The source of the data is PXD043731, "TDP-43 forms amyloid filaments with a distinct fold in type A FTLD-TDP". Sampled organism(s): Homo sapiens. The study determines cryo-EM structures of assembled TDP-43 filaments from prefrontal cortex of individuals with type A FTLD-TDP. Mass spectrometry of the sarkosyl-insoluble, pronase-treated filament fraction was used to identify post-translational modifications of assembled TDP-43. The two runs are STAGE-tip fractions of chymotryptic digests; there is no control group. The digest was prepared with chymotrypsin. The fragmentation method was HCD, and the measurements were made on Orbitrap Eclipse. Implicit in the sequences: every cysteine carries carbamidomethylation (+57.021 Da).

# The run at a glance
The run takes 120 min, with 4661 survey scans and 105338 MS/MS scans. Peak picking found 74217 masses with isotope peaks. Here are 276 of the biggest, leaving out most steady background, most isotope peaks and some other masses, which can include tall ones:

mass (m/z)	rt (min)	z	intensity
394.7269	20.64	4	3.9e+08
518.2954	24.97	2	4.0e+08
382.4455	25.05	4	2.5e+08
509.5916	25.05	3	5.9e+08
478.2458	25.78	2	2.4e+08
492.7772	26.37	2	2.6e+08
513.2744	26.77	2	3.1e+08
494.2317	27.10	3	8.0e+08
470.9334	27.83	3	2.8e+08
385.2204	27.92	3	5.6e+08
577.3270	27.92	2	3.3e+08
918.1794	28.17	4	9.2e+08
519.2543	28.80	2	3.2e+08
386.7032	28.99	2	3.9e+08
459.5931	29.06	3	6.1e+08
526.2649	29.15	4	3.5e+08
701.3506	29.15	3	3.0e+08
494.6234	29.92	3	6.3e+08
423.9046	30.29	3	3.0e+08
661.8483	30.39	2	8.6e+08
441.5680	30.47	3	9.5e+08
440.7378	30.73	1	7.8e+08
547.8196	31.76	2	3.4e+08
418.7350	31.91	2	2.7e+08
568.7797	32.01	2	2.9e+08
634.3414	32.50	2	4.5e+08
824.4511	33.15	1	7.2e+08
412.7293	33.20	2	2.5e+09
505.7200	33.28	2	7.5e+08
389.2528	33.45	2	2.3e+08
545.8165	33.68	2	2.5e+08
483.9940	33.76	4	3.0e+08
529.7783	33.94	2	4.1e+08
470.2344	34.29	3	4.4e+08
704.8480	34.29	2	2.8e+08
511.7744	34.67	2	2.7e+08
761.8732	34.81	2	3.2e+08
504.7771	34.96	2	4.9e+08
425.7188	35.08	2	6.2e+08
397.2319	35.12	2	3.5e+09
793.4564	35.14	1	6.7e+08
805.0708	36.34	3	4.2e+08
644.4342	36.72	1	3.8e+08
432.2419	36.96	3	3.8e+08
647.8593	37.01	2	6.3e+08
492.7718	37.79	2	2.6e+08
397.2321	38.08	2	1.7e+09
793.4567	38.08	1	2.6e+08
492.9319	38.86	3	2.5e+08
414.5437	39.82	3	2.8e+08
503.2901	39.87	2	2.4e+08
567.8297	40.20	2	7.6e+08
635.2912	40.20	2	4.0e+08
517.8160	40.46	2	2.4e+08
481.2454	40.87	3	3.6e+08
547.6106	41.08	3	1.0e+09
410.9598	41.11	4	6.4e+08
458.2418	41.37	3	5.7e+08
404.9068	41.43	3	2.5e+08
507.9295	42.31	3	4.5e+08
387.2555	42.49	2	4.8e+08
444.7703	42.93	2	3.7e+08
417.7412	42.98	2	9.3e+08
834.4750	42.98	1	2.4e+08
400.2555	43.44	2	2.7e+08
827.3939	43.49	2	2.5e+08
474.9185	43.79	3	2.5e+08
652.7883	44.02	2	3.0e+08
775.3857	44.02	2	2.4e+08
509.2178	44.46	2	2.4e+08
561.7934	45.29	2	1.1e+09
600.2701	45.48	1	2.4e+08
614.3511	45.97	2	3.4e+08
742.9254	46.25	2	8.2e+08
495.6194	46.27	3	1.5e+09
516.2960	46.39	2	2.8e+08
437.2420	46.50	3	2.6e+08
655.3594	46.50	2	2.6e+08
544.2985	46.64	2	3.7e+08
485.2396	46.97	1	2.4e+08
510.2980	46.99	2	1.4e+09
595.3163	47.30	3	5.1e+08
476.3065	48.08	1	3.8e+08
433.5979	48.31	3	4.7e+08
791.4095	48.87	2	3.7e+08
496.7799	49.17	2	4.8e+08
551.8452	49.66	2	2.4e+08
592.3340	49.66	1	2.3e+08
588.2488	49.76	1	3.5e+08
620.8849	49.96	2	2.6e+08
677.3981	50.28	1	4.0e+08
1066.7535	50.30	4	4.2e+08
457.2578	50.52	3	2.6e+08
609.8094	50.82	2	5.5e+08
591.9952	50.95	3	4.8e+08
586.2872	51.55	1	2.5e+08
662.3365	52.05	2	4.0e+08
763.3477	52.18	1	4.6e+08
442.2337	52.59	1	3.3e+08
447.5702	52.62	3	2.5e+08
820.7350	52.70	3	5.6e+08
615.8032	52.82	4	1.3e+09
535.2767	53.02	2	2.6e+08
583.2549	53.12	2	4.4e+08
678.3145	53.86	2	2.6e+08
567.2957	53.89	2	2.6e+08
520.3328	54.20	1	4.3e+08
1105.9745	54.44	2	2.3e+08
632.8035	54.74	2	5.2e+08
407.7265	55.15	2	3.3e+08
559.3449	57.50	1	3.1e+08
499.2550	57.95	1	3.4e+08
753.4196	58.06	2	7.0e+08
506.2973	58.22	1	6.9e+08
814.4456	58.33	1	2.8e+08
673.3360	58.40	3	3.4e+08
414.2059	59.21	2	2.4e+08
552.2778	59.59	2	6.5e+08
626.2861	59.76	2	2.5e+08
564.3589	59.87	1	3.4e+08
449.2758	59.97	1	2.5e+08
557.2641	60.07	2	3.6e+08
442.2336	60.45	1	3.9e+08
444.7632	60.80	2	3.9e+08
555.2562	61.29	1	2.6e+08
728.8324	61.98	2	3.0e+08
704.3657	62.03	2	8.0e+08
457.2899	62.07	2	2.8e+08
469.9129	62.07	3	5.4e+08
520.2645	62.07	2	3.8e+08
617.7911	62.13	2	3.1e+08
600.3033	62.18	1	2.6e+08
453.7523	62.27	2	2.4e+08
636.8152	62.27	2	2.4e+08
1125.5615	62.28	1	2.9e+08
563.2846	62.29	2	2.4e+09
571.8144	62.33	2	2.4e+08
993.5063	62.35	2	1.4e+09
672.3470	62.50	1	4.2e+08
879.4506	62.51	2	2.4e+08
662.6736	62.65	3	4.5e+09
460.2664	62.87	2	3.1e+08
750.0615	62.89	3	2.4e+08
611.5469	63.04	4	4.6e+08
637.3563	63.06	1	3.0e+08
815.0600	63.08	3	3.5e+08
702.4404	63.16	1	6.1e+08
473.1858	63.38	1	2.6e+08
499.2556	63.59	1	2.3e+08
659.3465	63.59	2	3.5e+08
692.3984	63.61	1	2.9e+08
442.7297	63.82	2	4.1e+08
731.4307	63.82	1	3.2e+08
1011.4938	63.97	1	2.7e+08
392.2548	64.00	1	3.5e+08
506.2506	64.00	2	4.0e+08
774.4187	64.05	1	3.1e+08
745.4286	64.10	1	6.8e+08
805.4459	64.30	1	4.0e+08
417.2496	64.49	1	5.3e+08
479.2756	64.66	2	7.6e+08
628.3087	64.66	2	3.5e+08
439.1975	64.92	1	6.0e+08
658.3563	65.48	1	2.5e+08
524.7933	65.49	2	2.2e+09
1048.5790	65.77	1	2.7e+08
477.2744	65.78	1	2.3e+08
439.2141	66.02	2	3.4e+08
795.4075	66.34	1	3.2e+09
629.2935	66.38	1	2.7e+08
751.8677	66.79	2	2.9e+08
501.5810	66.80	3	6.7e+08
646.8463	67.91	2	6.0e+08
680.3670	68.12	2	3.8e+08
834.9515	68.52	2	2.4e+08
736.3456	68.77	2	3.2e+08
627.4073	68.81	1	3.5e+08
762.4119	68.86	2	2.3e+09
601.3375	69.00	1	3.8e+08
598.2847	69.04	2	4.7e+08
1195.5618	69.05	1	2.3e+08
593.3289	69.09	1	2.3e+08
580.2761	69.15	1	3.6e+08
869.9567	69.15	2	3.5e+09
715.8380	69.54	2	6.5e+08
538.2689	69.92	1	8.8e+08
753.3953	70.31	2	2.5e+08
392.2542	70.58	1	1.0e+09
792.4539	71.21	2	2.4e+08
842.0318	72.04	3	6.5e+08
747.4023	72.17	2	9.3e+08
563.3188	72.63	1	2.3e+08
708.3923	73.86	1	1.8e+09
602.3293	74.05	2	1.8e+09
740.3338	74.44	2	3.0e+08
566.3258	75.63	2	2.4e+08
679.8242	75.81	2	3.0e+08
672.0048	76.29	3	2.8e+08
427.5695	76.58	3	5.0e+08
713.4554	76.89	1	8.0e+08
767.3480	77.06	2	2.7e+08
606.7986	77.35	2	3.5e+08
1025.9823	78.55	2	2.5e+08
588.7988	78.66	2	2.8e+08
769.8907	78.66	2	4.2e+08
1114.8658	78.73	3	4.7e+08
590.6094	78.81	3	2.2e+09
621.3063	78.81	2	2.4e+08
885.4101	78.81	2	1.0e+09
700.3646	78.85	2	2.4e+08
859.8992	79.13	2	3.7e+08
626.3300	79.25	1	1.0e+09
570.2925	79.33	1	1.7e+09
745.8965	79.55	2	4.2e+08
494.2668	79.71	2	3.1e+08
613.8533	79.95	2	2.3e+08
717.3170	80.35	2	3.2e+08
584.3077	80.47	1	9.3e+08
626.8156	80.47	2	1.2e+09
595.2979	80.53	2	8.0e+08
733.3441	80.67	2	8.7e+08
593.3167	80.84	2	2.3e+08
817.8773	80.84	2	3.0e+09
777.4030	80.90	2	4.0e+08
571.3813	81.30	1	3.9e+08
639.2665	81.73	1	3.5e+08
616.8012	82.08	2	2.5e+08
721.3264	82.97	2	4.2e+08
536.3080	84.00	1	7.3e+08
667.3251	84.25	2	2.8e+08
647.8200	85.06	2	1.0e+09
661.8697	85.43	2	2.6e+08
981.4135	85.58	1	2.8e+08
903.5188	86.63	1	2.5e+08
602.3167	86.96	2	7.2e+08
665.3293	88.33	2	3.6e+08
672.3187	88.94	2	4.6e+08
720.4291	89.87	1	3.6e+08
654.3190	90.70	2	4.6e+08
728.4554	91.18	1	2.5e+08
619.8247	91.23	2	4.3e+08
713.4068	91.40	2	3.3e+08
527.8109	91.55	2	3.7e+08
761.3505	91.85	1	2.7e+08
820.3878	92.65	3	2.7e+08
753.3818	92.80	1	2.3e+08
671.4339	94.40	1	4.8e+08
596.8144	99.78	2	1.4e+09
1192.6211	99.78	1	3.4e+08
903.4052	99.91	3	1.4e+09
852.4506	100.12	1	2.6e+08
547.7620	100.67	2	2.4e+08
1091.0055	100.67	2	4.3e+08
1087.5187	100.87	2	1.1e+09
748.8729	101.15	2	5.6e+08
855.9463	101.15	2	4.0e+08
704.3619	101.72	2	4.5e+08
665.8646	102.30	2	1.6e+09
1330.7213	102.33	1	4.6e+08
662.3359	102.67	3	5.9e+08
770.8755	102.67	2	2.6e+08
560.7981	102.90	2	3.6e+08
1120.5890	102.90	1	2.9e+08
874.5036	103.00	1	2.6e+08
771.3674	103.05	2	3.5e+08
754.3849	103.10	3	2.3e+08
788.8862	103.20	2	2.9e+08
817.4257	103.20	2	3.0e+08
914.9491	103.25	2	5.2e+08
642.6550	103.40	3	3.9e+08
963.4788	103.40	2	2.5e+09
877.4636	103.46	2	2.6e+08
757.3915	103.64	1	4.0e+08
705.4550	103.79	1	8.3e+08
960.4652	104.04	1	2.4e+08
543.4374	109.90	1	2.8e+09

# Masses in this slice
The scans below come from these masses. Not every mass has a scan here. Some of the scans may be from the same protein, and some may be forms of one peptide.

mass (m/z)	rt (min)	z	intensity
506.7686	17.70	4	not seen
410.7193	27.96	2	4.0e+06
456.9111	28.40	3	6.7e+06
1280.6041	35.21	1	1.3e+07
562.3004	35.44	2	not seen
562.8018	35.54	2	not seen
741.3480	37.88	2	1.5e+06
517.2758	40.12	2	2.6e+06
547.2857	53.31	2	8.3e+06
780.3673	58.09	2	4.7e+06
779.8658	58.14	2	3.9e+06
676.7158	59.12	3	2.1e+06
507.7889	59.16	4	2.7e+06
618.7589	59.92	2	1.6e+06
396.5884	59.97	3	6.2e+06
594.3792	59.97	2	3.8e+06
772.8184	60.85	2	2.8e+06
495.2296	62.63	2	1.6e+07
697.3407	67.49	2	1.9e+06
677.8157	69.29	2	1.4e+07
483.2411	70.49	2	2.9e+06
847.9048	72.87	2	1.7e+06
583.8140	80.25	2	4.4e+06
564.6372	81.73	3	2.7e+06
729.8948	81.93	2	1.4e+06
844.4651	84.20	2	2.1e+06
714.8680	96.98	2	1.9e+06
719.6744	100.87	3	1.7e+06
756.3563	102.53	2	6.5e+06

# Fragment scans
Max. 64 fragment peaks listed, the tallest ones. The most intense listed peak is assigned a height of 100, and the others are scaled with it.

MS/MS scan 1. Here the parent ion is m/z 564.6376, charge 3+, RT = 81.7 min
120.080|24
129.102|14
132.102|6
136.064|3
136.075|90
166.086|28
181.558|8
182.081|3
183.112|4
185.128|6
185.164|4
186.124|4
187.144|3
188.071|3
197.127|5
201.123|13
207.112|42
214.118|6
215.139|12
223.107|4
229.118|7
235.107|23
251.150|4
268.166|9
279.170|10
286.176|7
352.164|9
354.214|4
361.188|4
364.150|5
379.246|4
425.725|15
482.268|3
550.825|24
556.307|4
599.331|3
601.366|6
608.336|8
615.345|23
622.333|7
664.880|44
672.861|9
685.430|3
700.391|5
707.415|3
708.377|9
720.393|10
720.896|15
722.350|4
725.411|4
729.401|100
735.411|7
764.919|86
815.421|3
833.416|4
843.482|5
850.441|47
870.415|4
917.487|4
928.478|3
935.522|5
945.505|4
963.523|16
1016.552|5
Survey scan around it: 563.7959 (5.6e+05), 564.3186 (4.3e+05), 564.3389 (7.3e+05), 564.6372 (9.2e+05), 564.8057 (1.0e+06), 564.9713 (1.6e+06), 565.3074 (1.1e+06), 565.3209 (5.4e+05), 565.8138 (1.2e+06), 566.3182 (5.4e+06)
Putative peptide: YAEVETRIEALREL (prob. 0.99)
From: Exocyst complex component 2 (EXOC2, Q96KP1)
Marked peaks: y1 at 132.10; imm(Y) at 136.08; internal AL at 185.13; internal EV-CO at 201.12; a2 at 207.11; internal EV at 229.12; b2 at 235.11; b3 at 364.15; y9++ at 550.83; y5 at 601.37; y10++ at 615.35; y11++ at 664.88; y12-H2O++ at 720.39; y12-H2O++ 13C at 720.90; y12++ at 729.40; y13++ at 764.92

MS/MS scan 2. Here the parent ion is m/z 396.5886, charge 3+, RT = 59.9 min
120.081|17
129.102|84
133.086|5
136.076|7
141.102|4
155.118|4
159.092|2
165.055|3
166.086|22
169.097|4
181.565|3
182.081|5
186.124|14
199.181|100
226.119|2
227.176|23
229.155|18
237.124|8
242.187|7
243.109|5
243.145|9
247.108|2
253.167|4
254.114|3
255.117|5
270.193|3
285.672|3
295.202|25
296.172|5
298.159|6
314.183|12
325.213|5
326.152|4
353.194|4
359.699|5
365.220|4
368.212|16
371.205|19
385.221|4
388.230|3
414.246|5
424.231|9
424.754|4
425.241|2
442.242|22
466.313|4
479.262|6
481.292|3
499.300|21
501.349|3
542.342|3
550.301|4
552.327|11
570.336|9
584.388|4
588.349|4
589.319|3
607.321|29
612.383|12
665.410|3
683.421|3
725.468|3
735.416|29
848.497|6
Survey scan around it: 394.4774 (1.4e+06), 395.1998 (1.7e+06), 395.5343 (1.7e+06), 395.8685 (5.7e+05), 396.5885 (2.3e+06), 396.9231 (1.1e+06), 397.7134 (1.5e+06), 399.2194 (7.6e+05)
Putative peptide: LIIIKGAGGKAF (prob. 0.99)
From: 3-hydroxyisobutyryl-CoA hydrolase, mitochondrial (HIBCH, Q6NVY1)
Marked peaks: imm(F) at 120.08; y1 at 166.09; internal KG at 186.12; a2 at 199.18; b2 at 227.18; y2 at 237.12; internal IK at 242.19; internal GAGG at 243.11; internal GGK at 243.15; internal KGAG at 314.18; y8-NH3++ at 359.70; y3 at 365.22; y8++ at 368.21; y9++ at 424.75; y5 at 479.26; y10++ at 481.29; y6 at 550.30; y7 at 607.32; y8 at 735.42; y9 at 848.50

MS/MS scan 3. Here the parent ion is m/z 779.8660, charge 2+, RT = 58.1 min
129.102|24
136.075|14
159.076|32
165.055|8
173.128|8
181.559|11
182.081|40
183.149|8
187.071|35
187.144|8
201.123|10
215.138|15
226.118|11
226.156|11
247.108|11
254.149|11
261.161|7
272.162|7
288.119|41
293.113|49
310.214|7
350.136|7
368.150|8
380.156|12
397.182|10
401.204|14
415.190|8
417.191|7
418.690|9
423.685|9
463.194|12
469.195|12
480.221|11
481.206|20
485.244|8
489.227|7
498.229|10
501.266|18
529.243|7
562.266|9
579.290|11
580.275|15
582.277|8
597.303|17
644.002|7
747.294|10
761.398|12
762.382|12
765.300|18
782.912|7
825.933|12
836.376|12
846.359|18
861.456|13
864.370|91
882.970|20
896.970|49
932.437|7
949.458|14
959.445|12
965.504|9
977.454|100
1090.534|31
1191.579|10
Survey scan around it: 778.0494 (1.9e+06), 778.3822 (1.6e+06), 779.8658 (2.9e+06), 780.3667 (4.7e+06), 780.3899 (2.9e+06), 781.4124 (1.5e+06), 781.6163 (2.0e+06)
Putative peptide: KCQTCSVILTGEY (prob. 0.99)
From: Actin-binding LIM protein 3 (ABLIM3, O94929)
Marked peaks: imm(Y) at 136.08; internal TG at 159.08; y1 at 182.08; internal GE at 187.07; internal LT-CO at 187.14; internal LT at 215.14; internal LTG-H2O at 254.15; internal LTG at 272.16; internal TGE at 288.12; y2-H2O at 293.11; y3-H2O at 350.14; y3 at 368.15; internal LTGE at 401.20; b3 at 417.19; b7-H2O++ at 423.69; y4 at 469.20; b8-H2O++ at 480.22; b8++ at 489.23; y5 at 582.28; b6-H2O at 747.29; b6 at 765.30; a7 at 836.38; b7-H2O at 846.36; b7 at 864.37; a8 at 949.46; b8-H2O at 959.45; b8 at 977.45; b9 at 1090.53; b10 at 1191.58

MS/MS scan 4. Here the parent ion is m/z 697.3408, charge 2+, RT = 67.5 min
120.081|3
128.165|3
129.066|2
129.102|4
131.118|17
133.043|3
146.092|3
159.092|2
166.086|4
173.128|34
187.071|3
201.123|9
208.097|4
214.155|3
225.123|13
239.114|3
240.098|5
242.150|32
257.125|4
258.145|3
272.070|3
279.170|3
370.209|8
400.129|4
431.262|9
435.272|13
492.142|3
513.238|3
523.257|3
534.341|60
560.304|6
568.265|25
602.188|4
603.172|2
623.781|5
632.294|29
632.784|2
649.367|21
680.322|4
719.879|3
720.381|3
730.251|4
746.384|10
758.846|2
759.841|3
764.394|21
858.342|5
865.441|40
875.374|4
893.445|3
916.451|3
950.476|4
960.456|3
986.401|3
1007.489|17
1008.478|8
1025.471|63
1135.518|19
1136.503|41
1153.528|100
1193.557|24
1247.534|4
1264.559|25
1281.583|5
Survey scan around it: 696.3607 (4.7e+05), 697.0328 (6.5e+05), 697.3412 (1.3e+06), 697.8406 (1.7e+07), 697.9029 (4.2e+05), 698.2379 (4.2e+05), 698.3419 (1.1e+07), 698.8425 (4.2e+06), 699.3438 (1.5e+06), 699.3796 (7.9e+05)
Putative peptide: SIGEGGFWEGQVK (prob. 0.99)
From: SH3 and multiple ankyrin repeat domains protein 1 (SHANK1, Q9Y566)
Marked peaks: imm(F) at 120.08; y1-H2O at 129.10; imm(W) at 159.09; a2 at 173.13; b2 at 201.12; b3 at 258.15; y4 at 431.26; y5 at 560.30; y6 at 746.38; y7 at 893.45; y8 at 950.48; y9 at 1007.49; y11 at 1193.56

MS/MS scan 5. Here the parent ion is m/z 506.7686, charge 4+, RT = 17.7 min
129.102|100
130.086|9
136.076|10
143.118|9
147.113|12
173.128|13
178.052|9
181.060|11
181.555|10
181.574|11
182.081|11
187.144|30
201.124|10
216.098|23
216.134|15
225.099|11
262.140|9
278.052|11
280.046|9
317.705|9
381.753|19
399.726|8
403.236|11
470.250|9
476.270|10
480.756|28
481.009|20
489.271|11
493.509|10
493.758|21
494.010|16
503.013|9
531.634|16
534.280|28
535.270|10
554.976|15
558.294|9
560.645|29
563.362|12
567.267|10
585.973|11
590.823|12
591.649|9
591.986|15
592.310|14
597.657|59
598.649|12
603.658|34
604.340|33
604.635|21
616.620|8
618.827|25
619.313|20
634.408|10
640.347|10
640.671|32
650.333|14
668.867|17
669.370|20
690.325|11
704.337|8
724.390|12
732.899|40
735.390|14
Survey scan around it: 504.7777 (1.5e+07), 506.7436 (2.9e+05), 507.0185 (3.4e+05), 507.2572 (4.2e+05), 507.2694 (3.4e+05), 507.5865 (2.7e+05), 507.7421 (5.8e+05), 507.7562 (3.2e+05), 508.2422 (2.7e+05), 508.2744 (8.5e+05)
Putative peptide: SQESKQESRSDKAKRLF (prob. 0.99)
From: SH3 and multiple ankyrin repeat domains protein 1 (SHANK1, Q9Y566)
Marked peaks: b2 at 216.10; y5++ at 317.71; y6++ at 381.75; y10+++ at 403.24; y13+++ at 531.63; y14+++ at 560.65; y4 at 563.36; y15+++ at 603.66; y5 at 634.41; y11++ at 668.87; y11++ 13C at 669.37; y12-NH3++ at 724.39; y12++ at 732.90

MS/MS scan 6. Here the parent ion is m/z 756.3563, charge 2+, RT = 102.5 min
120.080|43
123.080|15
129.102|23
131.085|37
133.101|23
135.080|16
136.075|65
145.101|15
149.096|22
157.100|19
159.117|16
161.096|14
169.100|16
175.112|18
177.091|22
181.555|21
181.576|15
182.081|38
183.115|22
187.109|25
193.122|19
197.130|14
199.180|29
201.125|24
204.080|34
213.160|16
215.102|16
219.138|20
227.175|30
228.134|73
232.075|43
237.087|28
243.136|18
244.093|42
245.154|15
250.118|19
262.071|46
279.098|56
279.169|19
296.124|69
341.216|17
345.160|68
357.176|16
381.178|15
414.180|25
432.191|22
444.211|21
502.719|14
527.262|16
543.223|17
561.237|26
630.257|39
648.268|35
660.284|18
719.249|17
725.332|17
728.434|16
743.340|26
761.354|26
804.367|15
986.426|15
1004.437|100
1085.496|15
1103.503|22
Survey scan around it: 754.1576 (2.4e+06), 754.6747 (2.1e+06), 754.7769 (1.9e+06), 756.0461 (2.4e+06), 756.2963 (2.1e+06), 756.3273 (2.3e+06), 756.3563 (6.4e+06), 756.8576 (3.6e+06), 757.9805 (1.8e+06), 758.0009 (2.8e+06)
Putative peptide: CALSESLQDVLNY (prob. 0.99)
From: SH3 and multiple ankyrin repeat domains protein 1 (SHANK1, Q9Y566)
Marked peaks: imm(Y) at 136.08; y1 at 182.08; internal LS-H2O at 183.12; internal DV-CO at 187.11; internal LS at 201.13; a2 at 204.08; internal VL at 213.16; internal DV at 215.10; internal LN at 228.13; b2 at 232.08; internal QD at 244.09; y2-NH3 at 279.10; y2 at 296.12; b3 at 345.16; internal LQD at 357.18; b4-H2O at 414.18; b4 at 432.19; internal SLQD at 444.21; b5-H2O at 543.22; b5 at 561.24; b6-H2O at 630.26; b6 at 648.27; b7-H2O at 743.34; b7 at 761.35; b9-H2O at 986.43; b9 at 1004.44; b10-H2O at 1085.50; b10 at 1103.50

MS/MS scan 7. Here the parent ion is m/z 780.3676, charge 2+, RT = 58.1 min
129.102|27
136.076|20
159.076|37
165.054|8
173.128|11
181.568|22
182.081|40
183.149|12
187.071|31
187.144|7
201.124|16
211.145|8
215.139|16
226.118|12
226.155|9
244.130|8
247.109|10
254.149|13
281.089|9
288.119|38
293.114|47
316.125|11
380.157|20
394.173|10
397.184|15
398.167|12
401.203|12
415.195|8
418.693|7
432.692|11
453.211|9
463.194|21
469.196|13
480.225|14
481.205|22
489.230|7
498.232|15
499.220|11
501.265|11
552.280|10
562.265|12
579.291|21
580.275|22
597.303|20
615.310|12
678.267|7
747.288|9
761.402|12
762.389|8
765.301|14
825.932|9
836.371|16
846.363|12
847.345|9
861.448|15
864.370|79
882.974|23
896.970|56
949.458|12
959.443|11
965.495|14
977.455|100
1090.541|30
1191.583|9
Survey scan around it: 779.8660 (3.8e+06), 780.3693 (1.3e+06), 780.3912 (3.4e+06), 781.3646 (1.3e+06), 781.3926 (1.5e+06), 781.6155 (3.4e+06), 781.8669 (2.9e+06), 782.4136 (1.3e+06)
Putative peptide: KCQTCSVILTGEY via the M+1 peak (prob. 0.99)
From: Actin-binding LIM protein 3 (ABLIM3, O94929)
Marked peaks: imm(Y) at 136.08; y1 at 182.08; internal TGE at 288.12; y2-H2O at 293.11; internal LTGE at 401.20; b7++ at 432.69; y4 at 469.20; b8-H2O++ at 480.23; b8++ at 489.23; b5 at 678.27; b6-H2O at 747.29; b6 at 765.30; a7 at 836.37; b7-H2O at 846.36; b7-NH3 at 847.35; b7 at 864.37; a8 at 949.46; b8-H2O at 959.44; b8 at 977.46; b9 at 1090.54; b10 at 1191.58

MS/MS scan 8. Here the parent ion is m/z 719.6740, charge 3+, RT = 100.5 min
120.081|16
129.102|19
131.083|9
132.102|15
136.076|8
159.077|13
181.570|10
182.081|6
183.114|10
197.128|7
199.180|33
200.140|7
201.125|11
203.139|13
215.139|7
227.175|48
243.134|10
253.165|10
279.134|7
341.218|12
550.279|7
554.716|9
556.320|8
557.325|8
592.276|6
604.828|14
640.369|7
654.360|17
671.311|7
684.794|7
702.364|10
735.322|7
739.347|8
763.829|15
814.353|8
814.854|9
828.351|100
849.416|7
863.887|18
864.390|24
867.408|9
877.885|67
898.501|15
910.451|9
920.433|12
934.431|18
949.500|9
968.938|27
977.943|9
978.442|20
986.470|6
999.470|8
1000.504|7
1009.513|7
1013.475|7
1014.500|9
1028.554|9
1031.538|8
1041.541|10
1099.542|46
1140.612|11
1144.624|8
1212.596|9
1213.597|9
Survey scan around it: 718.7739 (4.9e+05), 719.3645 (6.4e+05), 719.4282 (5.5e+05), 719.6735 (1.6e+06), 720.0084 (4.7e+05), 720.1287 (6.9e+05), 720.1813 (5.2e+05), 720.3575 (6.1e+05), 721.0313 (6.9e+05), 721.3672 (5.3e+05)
Putative peptide: GTRCDSCRDFITGEVISAL (prob. 0.99)
From: Actin-binding LIM protein 3 (ABLIM3, O94929)
Marked peaks: imm(F) at 120.08; a2 at 131.08; y1 at 132.10; b2 at 159.08; y2 at 203.14; b9++ at 554.72; b11++ at 684.79; b12++ at 735.32; b13++ at 763.83; b14++ at 828.35; b15++ at 877.89; b16++ at 934.43; b17-H2O++ at 968.94; b17++ at 977.94; b17++ 13C at 978.44

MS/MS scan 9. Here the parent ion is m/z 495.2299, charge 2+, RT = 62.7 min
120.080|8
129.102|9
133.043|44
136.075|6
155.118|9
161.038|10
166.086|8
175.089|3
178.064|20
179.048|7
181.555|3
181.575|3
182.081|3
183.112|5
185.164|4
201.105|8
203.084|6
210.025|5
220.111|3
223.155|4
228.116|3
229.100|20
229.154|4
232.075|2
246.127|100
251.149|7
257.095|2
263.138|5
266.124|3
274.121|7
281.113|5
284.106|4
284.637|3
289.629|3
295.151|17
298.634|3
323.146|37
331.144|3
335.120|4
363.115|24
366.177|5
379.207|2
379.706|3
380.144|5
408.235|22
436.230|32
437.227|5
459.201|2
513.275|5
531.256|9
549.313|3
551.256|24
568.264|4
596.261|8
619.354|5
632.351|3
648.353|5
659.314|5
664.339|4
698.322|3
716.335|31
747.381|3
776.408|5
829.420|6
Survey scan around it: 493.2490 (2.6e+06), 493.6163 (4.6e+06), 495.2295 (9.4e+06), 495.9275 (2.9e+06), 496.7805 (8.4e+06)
Putative peptide: CLGGAHIDF (prob. 0.99)
From: SH3 and multiple ankyrin repeat domains protein 1 (SHANK1, Q9Y566)
Marked peaks: imm(F) at 120.08; a1 at 133.04; y1 at 166.09; a2 at 246.13; internal GAH at 266.12; b2 at 274.12; y2 at 281.11; b6-H2O++ at 289.63; b6++ at 298.63; internal GGAH at 323.15; b3 at 331.14; internal HID at 366.18; internal GAHI at 379.21; b5 at 459.20; y4 at 531.26; a6 at 568.26; b6 at 596.26; y6 at 659.31; y7-H2O at 698.32; y7 at 716.34; y8 at 829.42

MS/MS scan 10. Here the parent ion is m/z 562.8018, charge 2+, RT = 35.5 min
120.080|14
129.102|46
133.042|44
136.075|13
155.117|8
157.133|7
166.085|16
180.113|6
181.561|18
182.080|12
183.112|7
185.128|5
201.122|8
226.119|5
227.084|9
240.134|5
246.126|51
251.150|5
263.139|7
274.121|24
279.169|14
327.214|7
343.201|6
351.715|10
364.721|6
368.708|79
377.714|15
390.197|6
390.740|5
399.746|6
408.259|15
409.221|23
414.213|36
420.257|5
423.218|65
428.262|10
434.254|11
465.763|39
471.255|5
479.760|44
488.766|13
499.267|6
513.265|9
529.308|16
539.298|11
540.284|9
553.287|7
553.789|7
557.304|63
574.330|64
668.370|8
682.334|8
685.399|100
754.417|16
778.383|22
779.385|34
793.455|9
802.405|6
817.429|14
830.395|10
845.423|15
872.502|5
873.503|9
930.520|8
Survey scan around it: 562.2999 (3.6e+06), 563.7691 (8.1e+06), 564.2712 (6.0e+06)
Putative peptide: RVATEKCLF via the M+1 peak (prob. 0.99)
From: 3-hydroxyisobutyryl-CoA hydrolase, mitochondrial (HIBCH, Q6NVY1)
Marked peaks: imm(F) at 120.08; imm(C(cam)) at 133.04; y1 at 166.09; internal CL-CO at 246.13; internal CL at 274.12; y2 at 279.17; b3 at 327.21; b6++ at 343.20; b7-H2O++ at 414.21; b7++ at 423.22; b4 at 428.26; b8++ at 479.76; a5 at 529.31; b5-H2O at 539.30; parent-NH3++ at 553.79; b5 at 557.30; b6-NH3 at 668.37; b6 at 685.40; a7 at 817.43; b7 at 845.42

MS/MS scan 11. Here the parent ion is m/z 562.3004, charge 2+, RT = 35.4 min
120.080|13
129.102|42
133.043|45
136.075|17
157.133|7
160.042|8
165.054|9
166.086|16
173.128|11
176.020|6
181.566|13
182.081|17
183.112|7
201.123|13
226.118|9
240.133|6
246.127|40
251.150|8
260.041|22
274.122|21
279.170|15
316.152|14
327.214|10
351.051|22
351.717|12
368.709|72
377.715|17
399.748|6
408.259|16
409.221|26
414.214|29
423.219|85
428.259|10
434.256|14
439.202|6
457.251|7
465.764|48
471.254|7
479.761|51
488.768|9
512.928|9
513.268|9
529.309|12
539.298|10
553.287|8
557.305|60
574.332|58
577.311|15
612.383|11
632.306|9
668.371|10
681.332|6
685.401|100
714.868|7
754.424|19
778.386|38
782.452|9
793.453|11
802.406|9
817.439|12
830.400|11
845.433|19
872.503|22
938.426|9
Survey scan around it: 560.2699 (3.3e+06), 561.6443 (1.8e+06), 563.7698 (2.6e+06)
Putative peptide: RVATEKCLF (prob. 0.99)
From: 3-hydroxyisobutyryl-CoA hydrolase, mitochondrial (HIBCH, Q6NVY1)
Marked peaks: imm(F) at 120.08; imm(C(cam)) at 133.04; y1 at 166.09; y2 at 279.17; b3 at 327.21; b7-H2O++ at 414.21; b7++ at 423.22; b4 at 428.26; y3 at 439.20; b8++ at 479.76; a5 at 529.31; b5-H2O at 539.30; b5 at 557.31; b6-NH3 at 668.37; b6 at 685.40; a7 at 817.44; b7 at 845.43

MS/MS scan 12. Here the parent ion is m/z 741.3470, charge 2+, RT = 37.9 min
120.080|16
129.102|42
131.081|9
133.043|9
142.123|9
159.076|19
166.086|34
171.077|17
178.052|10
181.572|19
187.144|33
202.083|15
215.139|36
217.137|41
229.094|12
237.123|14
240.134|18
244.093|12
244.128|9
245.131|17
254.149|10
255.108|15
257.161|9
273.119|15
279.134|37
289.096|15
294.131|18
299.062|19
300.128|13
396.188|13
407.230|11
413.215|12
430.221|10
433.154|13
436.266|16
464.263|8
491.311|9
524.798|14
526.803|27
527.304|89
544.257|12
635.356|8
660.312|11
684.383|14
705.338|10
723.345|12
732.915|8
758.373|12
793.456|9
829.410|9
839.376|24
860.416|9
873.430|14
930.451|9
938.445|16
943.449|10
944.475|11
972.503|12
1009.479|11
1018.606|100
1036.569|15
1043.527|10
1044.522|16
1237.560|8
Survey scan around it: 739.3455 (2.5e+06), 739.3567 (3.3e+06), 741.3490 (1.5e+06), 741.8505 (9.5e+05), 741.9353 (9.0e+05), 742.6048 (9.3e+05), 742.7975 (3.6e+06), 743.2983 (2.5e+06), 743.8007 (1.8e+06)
Putative peptide: MLNNAVGSCQKPY (prob. 0.99)
From: 3-hydroxyisobutyryl-CoA hydrolase, mitochondrial (HIBCH, Q6NVY1)
Marked peaks: imm(C(cam)) at 133.04; a2 at 217.14; b2 at 245.13; y2 at 279.13; y3 at 407.23; b5 at 544.26; y7 at 839.38; y8 at 938.45; y9 at 1009.48; y11 at 1237.56

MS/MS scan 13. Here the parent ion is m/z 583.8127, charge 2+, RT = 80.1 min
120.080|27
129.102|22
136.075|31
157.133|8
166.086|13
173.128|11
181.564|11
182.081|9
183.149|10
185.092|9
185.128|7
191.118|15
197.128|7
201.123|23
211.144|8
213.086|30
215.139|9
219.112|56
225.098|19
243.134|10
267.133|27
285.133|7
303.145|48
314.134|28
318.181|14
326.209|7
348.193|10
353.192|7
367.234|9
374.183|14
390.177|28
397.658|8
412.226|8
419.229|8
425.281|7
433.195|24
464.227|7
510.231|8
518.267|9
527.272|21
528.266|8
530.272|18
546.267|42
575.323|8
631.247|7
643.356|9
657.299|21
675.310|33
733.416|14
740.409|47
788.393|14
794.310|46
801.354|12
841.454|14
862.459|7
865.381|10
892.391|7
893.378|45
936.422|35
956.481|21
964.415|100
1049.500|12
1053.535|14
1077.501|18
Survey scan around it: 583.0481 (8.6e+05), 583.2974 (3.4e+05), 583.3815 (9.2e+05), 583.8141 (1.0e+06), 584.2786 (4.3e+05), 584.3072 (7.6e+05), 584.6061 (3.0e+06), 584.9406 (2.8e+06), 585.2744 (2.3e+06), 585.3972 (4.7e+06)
Putative peptide: IPDTPIGVAHF (prob. 0.99)
From: IQ motif and SEC7 domain-containing protein 3 (IQSEC3, Q9UPP2)
Marked peaks: imm(F) at 120.08; y1 at 166.09; a2 at 183.15; b2 at 211.14; y2-H2O at 285.13; y2 at 303.15; internal PDT at 314.13; internal PIGV at 367.23; y3 at 374.18; y8-H2O++ at 412.23; y10-H2O++ at 518.27; y10++ at 527.27; y5 at 530.27; y6 at 643.36; y7 at 740.41; y8 at 841.45; y9 at 956.48; y10 at 1053.54

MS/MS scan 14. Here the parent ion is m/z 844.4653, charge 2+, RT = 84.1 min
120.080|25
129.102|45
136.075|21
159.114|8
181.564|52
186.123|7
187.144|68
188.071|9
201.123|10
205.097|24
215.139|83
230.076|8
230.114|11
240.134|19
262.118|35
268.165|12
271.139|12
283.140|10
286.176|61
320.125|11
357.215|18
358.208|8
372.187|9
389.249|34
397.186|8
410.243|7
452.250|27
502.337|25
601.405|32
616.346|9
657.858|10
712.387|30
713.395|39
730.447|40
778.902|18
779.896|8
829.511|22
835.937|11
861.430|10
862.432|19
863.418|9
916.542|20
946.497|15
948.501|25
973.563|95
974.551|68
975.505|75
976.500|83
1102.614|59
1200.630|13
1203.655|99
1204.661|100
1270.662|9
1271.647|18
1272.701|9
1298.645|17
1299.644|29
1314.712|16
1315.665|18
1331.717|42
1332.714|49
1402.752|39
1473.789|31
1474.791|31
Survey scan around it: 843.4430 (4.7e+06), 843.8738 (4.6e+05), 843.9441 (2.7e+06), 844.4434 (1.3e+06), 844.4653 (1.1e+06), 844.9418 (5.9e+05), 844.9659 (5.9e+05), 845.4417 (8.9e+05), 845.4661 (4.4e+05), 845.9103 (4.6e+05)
Putative peptide: TLAAQTEGSVEVIRTL (prob. 0.99)
From: SH3 and multiple ankyrin repeat domains protein 1 (SHANK1, Q9Y566)
Marked peaks: a2 at 187.14; b2 at 215.14; internal QT at 230.11; b3-H2O at 268.17; internal AAQ at 271.14; b3 at 286.18; b4 at 357.22; internal AAQT at 372.19; y3 at 389.25; y4 at 502.34; y5 at 601.41; y12-NH3++ at 657.86; y6 at 730.45; y7 at 829.51; parent-NH3++ at 835.94; y8 at 916.54; y9 at 973.56; y10 at 1102.61; y11 at 1203.66; y11 13C at 1204.66; y12 at 1331.72; y12 13C at 1332.71; y13 at 1402.75; y14 at 1473.79; y14 13C at 1474.79

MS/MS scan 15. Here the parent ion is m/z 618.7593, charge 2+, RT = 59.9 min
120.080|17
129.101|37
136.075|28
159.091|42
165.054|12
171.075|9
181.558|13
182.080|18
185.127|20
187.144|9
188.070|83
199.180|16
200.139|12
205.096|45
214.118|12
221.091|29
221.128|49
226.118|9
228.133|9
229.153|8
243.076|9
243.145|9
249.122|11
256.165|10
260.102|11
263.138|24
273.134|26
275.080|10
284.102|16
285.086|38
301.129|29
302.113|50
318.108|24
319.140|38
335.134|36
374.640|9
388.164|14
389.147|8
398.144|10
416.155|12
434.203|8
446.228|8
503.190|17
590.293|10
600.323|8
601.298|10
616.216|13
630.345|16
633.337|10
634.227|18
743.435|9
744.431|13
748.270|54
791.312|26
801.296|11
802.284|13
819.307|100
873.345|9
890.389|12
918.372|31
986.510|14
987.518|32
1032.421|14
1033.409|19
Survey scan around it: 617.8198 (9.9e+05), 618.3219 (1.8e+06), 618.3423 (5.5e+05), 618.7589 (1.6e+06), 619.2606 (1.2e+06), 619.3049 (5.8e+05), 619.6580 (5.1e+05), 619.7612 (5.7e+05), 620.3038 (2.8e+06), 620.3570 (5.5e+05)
Putative peptide: HYDSMNAVNW (prob. 0.99)
From: Actin-binding LIM protein 3 (ABLIM3, O94929)
Marked peaks: imm(Y) at 136.08; imm(W) at 159.09; y1 at 205.10; internal VN at 214.12; a2 at 273.13; b2 at 301.13; y2-NH3 at 302.11; y2 at 319.14; b6++ at 374.64; a3 at 388.16; b3-H2O at 398.14; b3 at 416.16; b4 at 503.19; b5-H2O at 616.22; b5 at 634.23; b6 at 748.27; a7 at 791.31; b7-H2O at 801.30; b7-NH3 at 802.28; b7 at 819.31; b8 at 918.37; b9 at 1032.42

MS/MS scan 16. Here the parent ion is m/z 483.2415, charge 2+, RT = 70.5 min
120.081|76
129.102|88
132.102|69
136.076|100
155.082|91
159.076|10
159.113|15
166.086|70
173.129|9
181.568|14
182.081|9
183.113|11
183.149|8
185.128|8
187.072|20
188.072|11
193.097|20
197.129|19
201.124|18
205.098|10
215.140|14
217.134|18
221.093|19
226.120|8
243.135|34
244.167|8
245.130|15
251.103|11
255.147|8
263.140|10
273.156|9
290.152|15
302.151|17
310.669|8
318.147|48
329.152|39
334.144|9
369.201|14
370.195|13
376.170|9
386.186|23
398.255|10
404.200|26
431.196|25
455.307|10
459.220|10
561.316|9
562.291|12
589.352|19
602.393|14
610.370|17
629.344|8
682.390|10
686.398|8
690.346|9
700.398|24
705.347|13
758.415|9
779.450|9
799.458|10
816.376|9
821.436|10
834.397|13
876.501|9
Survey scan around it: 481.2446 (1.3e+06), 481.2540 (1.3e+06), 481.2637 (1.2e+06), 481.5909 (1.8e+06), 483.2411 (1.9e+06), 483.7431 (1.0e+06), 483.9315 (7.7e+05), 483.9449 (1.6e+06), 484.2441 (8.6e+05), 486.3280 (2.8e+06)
Putative peptide: GSKMPFGEL (prob. 0.99)
From: Actin-related protein 2/3 complex subunit 1B (ARPC1B, O15143)
Marked peaks: imm(F) at 120.08; y1 at 132.10; y2-H2O at 243.14; b3-H2O at 255.15; b3 at 273.16; internal PFG at 302.15; internal FGE at 334.14; internal MPF at 376.17; b4-H2O at 386.19; b4 at 404.20; internal PFGE at 431.20; y5 at 562.29; b7 at 705.35; b8-H2O at 816.38; y7 at 821.44; b8 at 834.40

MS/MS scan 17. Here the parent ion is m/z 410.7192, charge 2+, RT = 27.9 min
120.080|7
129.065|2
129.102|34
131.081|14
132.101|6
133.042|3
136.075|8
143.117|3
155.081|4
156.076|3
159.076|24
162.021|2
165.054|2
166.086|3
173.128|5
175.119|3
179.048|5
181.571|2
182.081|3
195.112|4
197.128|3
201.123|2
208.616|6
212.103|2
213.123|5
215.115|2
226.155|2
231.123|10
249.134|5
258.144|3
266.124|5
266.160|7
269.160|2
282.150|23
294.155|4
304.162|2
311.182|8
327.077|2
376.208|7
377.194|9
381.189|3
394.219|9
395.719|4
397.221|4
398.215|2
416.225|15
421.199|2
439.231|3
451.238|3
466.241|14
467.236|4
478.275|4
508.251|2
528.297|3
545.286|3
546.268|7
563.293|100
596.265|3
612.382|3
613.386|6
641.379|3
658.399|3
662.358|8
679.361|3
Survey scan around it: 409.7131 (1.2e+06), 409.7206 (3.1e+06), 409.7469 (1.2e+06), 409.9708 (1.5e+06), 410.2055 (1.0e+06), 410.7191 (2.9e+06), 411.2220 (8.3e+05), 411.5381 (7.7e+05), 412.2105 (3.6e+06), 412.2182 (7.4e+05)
Putative peptide: SAVPGRSF (prob. 0.80)
From: SH3 and multiple ankyrin repeat domains protein 1 (SHANK1, Q9Y566), if the peptide is right
Marked peaks: imm(F) at 120.08; a2 at 131.08; internal PG at 155.08; b2 at 159.08; y1 at 166.09; internal VP at 197.13; b3 at 258.14; y5++ at 282.15; internal PGR at 311.18; internal PGRS at 398.22; y4 at 466.24; y5-H2O at 545.29; y5-NH3 at 546.27; y5 at 563.29; y6 at 662.36

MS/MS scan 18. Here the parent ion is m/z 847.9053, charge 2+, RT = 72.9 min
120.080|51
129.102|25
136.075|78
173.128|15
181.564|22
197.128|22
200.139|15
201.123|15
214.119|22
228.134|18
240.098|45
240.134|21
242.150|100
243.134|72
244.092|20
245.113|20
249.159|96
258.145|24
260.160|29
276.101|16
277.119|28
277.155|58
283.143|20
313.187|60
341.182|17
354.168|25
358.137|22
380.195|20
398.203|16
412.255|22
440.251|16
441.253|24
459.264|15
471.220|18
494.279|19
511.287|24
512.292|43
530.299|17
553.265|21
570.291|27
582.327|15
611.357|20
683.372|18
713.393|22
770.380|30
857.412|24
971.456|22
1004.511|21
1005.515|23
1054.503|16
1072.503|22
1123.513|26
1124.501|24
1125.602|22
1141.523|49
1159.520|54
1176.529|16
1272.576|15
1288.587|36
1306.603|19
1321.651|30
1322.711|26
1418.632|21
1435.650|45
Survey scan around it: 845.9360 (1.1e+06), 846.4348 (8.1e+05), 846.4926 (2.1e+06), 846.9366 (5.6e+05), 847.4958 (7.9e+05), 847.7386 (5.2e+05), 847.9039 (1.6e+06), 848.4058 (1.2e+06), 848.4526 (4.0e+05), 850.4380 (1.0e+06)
Putative peptide: YLIENHSNTSFEQL (prob. 0.99)
From: Exocyst complex component 2 (EXOC2, Q96KP1)
Marked peaks: imm(F) at 120.08; imm(Y) at 136.08; y2-H2O at 242.15; y2-NH3 at 243.13; a2 at 249.16; y2 at 260.16; b2 at 277.16; b6 at 770.38; b7 at 857.41; b8 at 971.46; b9 at 1072.50; b10-H2O at 1141.52; y10 at 1176.53; b11-H2O at 1288.59; b11 at 1306.60; b12 at 1435.65

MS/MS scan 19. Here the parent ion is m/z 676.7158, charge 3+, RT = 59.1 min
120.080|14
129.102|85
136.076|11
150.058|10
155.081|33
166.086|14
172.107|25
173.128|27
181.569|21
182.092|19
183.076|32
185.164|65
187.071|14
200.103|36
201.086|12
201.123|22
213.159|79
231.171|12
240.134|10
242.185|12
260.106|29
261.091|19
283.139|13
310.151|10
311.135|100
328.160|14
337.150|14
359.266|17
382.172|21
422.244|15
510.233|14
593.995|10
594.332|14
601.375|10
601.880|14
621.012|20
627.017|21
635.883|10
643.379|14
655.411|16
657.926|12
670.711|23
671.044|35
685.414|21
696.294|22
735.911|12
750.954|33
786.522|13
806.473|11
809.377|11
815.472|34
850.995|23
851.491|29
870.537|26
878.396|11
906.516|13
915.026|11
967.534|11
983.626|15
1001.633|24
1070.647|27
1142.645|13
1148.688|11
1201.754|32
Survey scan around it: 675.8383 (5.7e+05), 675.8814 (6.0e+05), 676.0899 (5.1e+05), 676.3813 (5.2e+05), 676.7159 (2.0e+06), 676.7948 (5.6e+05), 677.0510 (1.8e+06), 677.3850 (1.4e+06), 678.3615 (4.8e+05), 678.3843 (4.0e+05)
Putative peptide: QAQAEGEISLSKGEKIKVL (prob. 0.99)
From: SH3 and multiple ankyrin repeat domains protein 1 (SHANK1, Q9Y566)
Marked peaks: a2 at 172.11; internal IS-CO at 173.13; b2-H2O at 182.09; b2-NH3 at 183.08; internal EG at 187.07; b2 at 200.10; internal AE at 201.09; internal IS at 201.12; y2-H2O at 213.16; y2 at 231.17; internal KI at 242.19; b3-H2O at 310.15; b3-NH3 at 311.14; b3 at 328.16; y3 at 359.27; b4-NH3 at 382.17; b5-H2O at 510.23; y11++ at 601.38; y11++ 13C at 601.88; y12++ at 657.93; parent-H2O+++ at 670.71; parent-NH3+++ at 671.04; b7-H2O at 696.29; y14++ at 750.95; y7 at 786.52; y15-H2O++ at 806.47; b8-H2O at 809.38; y15++ at 815.47; y16++ at 851.00; y16++ 13C at 851.49; y17-NH3++ at 906.52; y17++ at 915.03; y9-H2O at 983.63; y9 at 1001.63; y11 at 1201.75

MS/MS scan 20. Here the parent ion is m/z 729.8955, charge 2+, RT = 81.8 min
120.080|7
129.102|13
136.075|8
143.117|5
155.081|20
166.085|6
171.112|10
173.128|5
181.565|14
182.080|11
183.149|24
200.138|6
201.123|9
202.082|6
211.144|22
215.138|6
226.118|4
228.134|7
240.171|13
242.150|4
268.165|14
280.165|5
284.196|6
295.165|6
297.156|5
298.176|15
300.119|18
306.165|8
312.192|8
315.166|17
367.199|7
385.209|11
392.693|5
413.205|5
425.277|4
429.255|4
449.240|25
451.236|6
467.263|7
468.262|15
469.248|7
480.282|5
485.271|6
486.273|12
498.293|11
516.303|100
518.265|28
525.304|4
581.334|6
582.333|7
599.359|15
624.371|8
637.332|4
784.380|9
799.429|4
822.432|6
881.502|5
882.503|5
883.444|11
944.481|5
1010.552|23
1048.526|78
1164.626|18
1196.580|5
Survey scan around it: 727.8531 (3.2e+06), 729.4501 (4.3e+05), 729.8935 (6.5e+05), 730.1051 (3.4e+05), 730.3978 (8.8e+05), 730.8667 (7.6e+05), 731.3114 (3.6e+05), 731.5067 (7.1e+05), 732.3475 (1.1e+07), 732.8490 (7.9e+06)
Putative peptide: KADPIVGSLEPGIY (prob. 0.99)
From: Exocyst complex component 2 (EXOC2, Q96KP1)
Marked peaks: imm(Y) at 136.08; y1 at 182.08; b2 at 200.14; y2 at 295.17; b3-H2O at 297.16; b3 at 315.17; y4 at 449.24; b5 at 525.30; b6 at 624.37; b9 at 881.50; b9 13C at 882.50; b10 at 1010.55; b12 at 1164.63

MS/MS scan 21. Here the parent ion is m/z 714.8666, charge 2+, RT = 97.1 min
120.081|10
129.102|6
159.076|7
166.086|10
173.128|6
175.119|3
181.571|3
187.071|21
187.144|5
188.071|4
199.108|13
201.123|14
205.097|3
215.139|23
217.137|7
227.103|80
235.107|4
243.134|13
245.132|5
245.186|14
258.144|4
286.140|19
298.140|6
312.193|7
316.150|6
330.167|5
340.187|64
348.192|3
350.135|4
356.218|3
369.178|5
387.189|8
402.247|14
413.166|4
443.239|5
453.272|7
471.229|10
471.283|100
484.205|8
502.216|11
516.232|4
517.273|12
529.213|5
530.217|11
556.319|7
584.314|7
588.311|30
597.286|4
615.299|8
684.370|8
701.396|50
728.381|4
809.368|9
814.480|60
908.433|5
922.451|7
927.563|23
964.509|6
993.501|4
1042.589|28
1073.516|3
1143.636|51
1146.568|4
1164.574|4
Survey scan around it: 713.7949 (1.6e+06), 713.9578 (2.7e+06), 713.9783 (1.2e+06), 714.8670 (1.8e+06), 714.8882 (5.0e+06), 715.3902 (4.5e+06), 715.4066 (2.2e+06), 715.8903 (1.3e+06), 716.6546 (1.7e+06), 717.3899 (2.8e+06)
Putative peptide: EILSDDYSKIVF (prob. 0.90)
From: Nucleolar protein 10 (NOL10, Q9BSC4)
Marked peaks: imm(F) at 120.08; y1 at 166.09; a2 at 215.14; b2 at 243.13; b3 at 356.22; y9 at 1073.52; b10-H2O at 1146.57; b10 at 1164.57

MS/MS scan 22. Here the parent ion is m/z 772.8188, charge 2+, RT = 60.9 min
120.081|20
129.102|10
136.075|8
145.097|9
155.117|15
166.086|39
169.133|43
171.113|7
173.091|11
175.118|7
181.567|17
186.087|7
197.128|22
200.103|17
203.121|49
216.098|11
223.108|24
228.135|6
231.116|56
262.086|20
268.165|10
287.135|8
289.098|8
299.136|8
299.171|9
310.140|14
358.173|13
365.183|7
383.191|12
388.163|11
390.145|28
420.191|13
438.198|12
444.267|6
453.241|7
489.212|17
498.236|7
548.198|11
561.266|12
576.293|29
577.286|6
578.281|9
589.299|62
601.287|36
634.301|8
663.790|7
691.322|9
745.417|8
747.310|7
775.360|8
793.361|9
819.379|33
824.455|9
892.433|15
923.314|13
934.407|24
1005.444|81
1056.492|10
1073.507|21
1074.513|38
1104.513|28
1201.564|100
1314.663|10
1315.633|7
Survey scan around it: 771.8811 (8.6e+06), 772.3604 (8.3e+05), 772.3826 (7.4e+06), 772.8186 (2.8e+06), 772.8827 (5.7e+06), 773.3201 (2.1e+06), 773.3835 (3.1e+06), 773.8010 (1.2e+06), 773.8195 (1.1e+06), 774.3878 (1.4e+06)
Putative peptide: TCQVCGCGLAQSGF (prob. 0.99)
From: Actin-binding LIM protein 3 (ABLIM3, O94929)
Marked peaks: imm(F) at 120.08; y1 at 166.09; y2 at 223.11; b2 at 262.09; y3 at 310.14; b3 at 390.15; y4-H2O at 420.19; y4 at 438.20; b4 at 489.21; b8 at 923.31

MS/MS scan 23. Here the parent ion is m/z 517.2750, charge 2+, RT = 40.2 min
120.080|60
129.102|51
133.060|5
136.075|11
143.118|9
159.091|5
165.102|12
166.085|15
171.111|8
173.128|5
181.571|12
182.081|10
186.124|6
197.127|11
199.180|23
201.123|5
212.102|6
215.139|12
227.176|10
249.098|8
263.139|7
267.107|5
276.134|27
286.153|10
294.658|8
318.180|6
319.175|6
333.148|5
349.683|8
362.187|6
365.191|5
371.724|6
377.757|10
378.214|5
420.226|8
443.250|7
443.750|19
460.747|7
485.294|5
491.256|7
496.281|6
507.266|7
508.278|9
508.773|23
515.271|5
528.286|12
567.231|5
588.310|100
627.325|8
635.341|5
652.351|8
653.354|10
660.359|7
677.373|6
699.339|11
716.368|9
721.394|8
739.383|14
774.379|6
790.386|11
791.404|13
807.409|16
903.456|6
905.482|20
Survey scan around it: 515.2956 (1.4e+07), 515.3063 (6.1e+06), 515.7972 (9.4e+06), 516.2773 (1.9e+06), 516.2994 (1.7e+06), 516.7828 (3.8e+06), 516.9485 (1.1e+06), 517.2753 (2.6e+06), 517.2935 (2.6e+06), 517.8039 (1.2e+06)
Putative peptide: GLFQPATSGR (prob. 0.99)
From: SH3 and multiple ankyrin repeat domains protein 1 (SHANK1, Q9Y566)
Marked peaks: imm(F) at 120.08; a2 at 143.12; b2 at 171.11; y6++ at 294.66; b3 at 318.18; y3 at 319.18; y7-H2O++ at 349.68; y5 at 491.26; y6 at 588.31; y7-NH3 at 699.34; y7 at 716.37

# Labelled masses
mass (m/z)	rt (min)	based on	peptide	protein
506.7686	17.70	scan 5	SQESKQESRSDKAKRLF	SHANK1
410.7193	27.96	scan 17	SAVPGRSF (uncertain)	SHANK1, if the peptide is right
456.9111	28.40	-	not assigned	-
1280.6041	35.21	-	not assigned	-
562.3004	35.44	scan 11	RVATEKCLF	HIBCH
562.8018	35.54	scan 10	RVATEKCLF via the M+1 peak	HIBCH
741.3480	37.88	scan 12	MLNNAVGSCQKPY	HIBCH
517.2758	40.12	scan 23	GLFQPATSGR	SHANK1
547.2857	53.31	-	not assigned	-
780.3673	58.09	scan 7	KCQTCSVILTGEY via the M+1 peak	ABLIM3
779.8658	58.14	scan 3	KCQTCSVILTGEY	ABLIM3
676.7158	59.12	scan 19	QAQAEGEISLSKGEKIKVL	SHANK1
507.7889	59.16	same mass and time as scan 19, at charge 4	QAQAEGEISLSKGEKIKVL	SHANK1
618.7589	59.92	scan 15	HYDSMNAVNW	ABLIM3
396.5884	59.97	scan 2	LIIIKGAGGKAF	HIBCH
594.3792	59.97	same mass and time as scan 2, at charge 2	LIIIKGAGGKAF	HIBCH
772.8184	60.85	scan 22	TCQVCGCGLAQSGF	ABLIM3
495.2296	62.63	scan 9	CLGGAHIDF	SHANK1
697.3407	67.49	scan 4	SIGEGGFWEGQVK	SHANK1
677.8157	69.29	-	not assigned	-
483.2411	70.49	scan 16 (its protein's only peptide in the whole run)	GSKMPFGEL	ARPC1B (rests on one peptide)
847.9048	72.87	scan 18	YLIENHSNTSFEQL	EXOC2
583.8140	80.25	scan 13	IPDTPIGVAHF	IQSEC3
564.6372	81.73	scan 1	YAEVETRIEALREL	EXOC2
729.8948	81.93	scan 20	KADPIVGSLEPGIY	EXOC2
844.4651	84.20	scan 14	TLAAQTEGSVEVIRTL	SHANK1
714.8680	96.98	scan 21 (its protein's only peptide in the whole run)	EILSDDYSKIVF	NOL10 (rests on one peptide)
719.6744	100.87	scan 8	GTRCDSCRDFITGEVISAL	ABLIM3
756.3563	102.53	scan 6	CALSESLQDVLNY	SHANK1

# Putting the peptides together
- Scans 1, 18 and 20: 3 peptides of Exocyst complex component 2 (EXOC2, Q96KP1). These scans cover residues 170-183, 325-338 and 767-780 of its 924 residues.
- Scans 2, 10, 11 and 12: 3 peptides of 3-hydroxyisobutyryl-CoA hydrolase, mitochondrial (HIBCH, Q6NVY1). These scans cover residues 83-94, 123-135 and 157-165 of its 386 residues.
- Scans 3, 7, 8, 15 and 22: 4 peptides of Actin-binding LIM protein 3 (ABLIM3, O94929). These scans cover residues 48-61, 79-97, 177-189 and 604-613 of its 683 residues.
- Scans 4, 5, 6, 9, 14, 19 and 23: 7 peptides of SH3 and multiple ankyrin repeat domains protein 1 (SHANK1, Q9Y566). These scans cover residues 105-127, 218-242, 566-597 and 615-631 of its 2161 residues. Scan 17 may belong here too.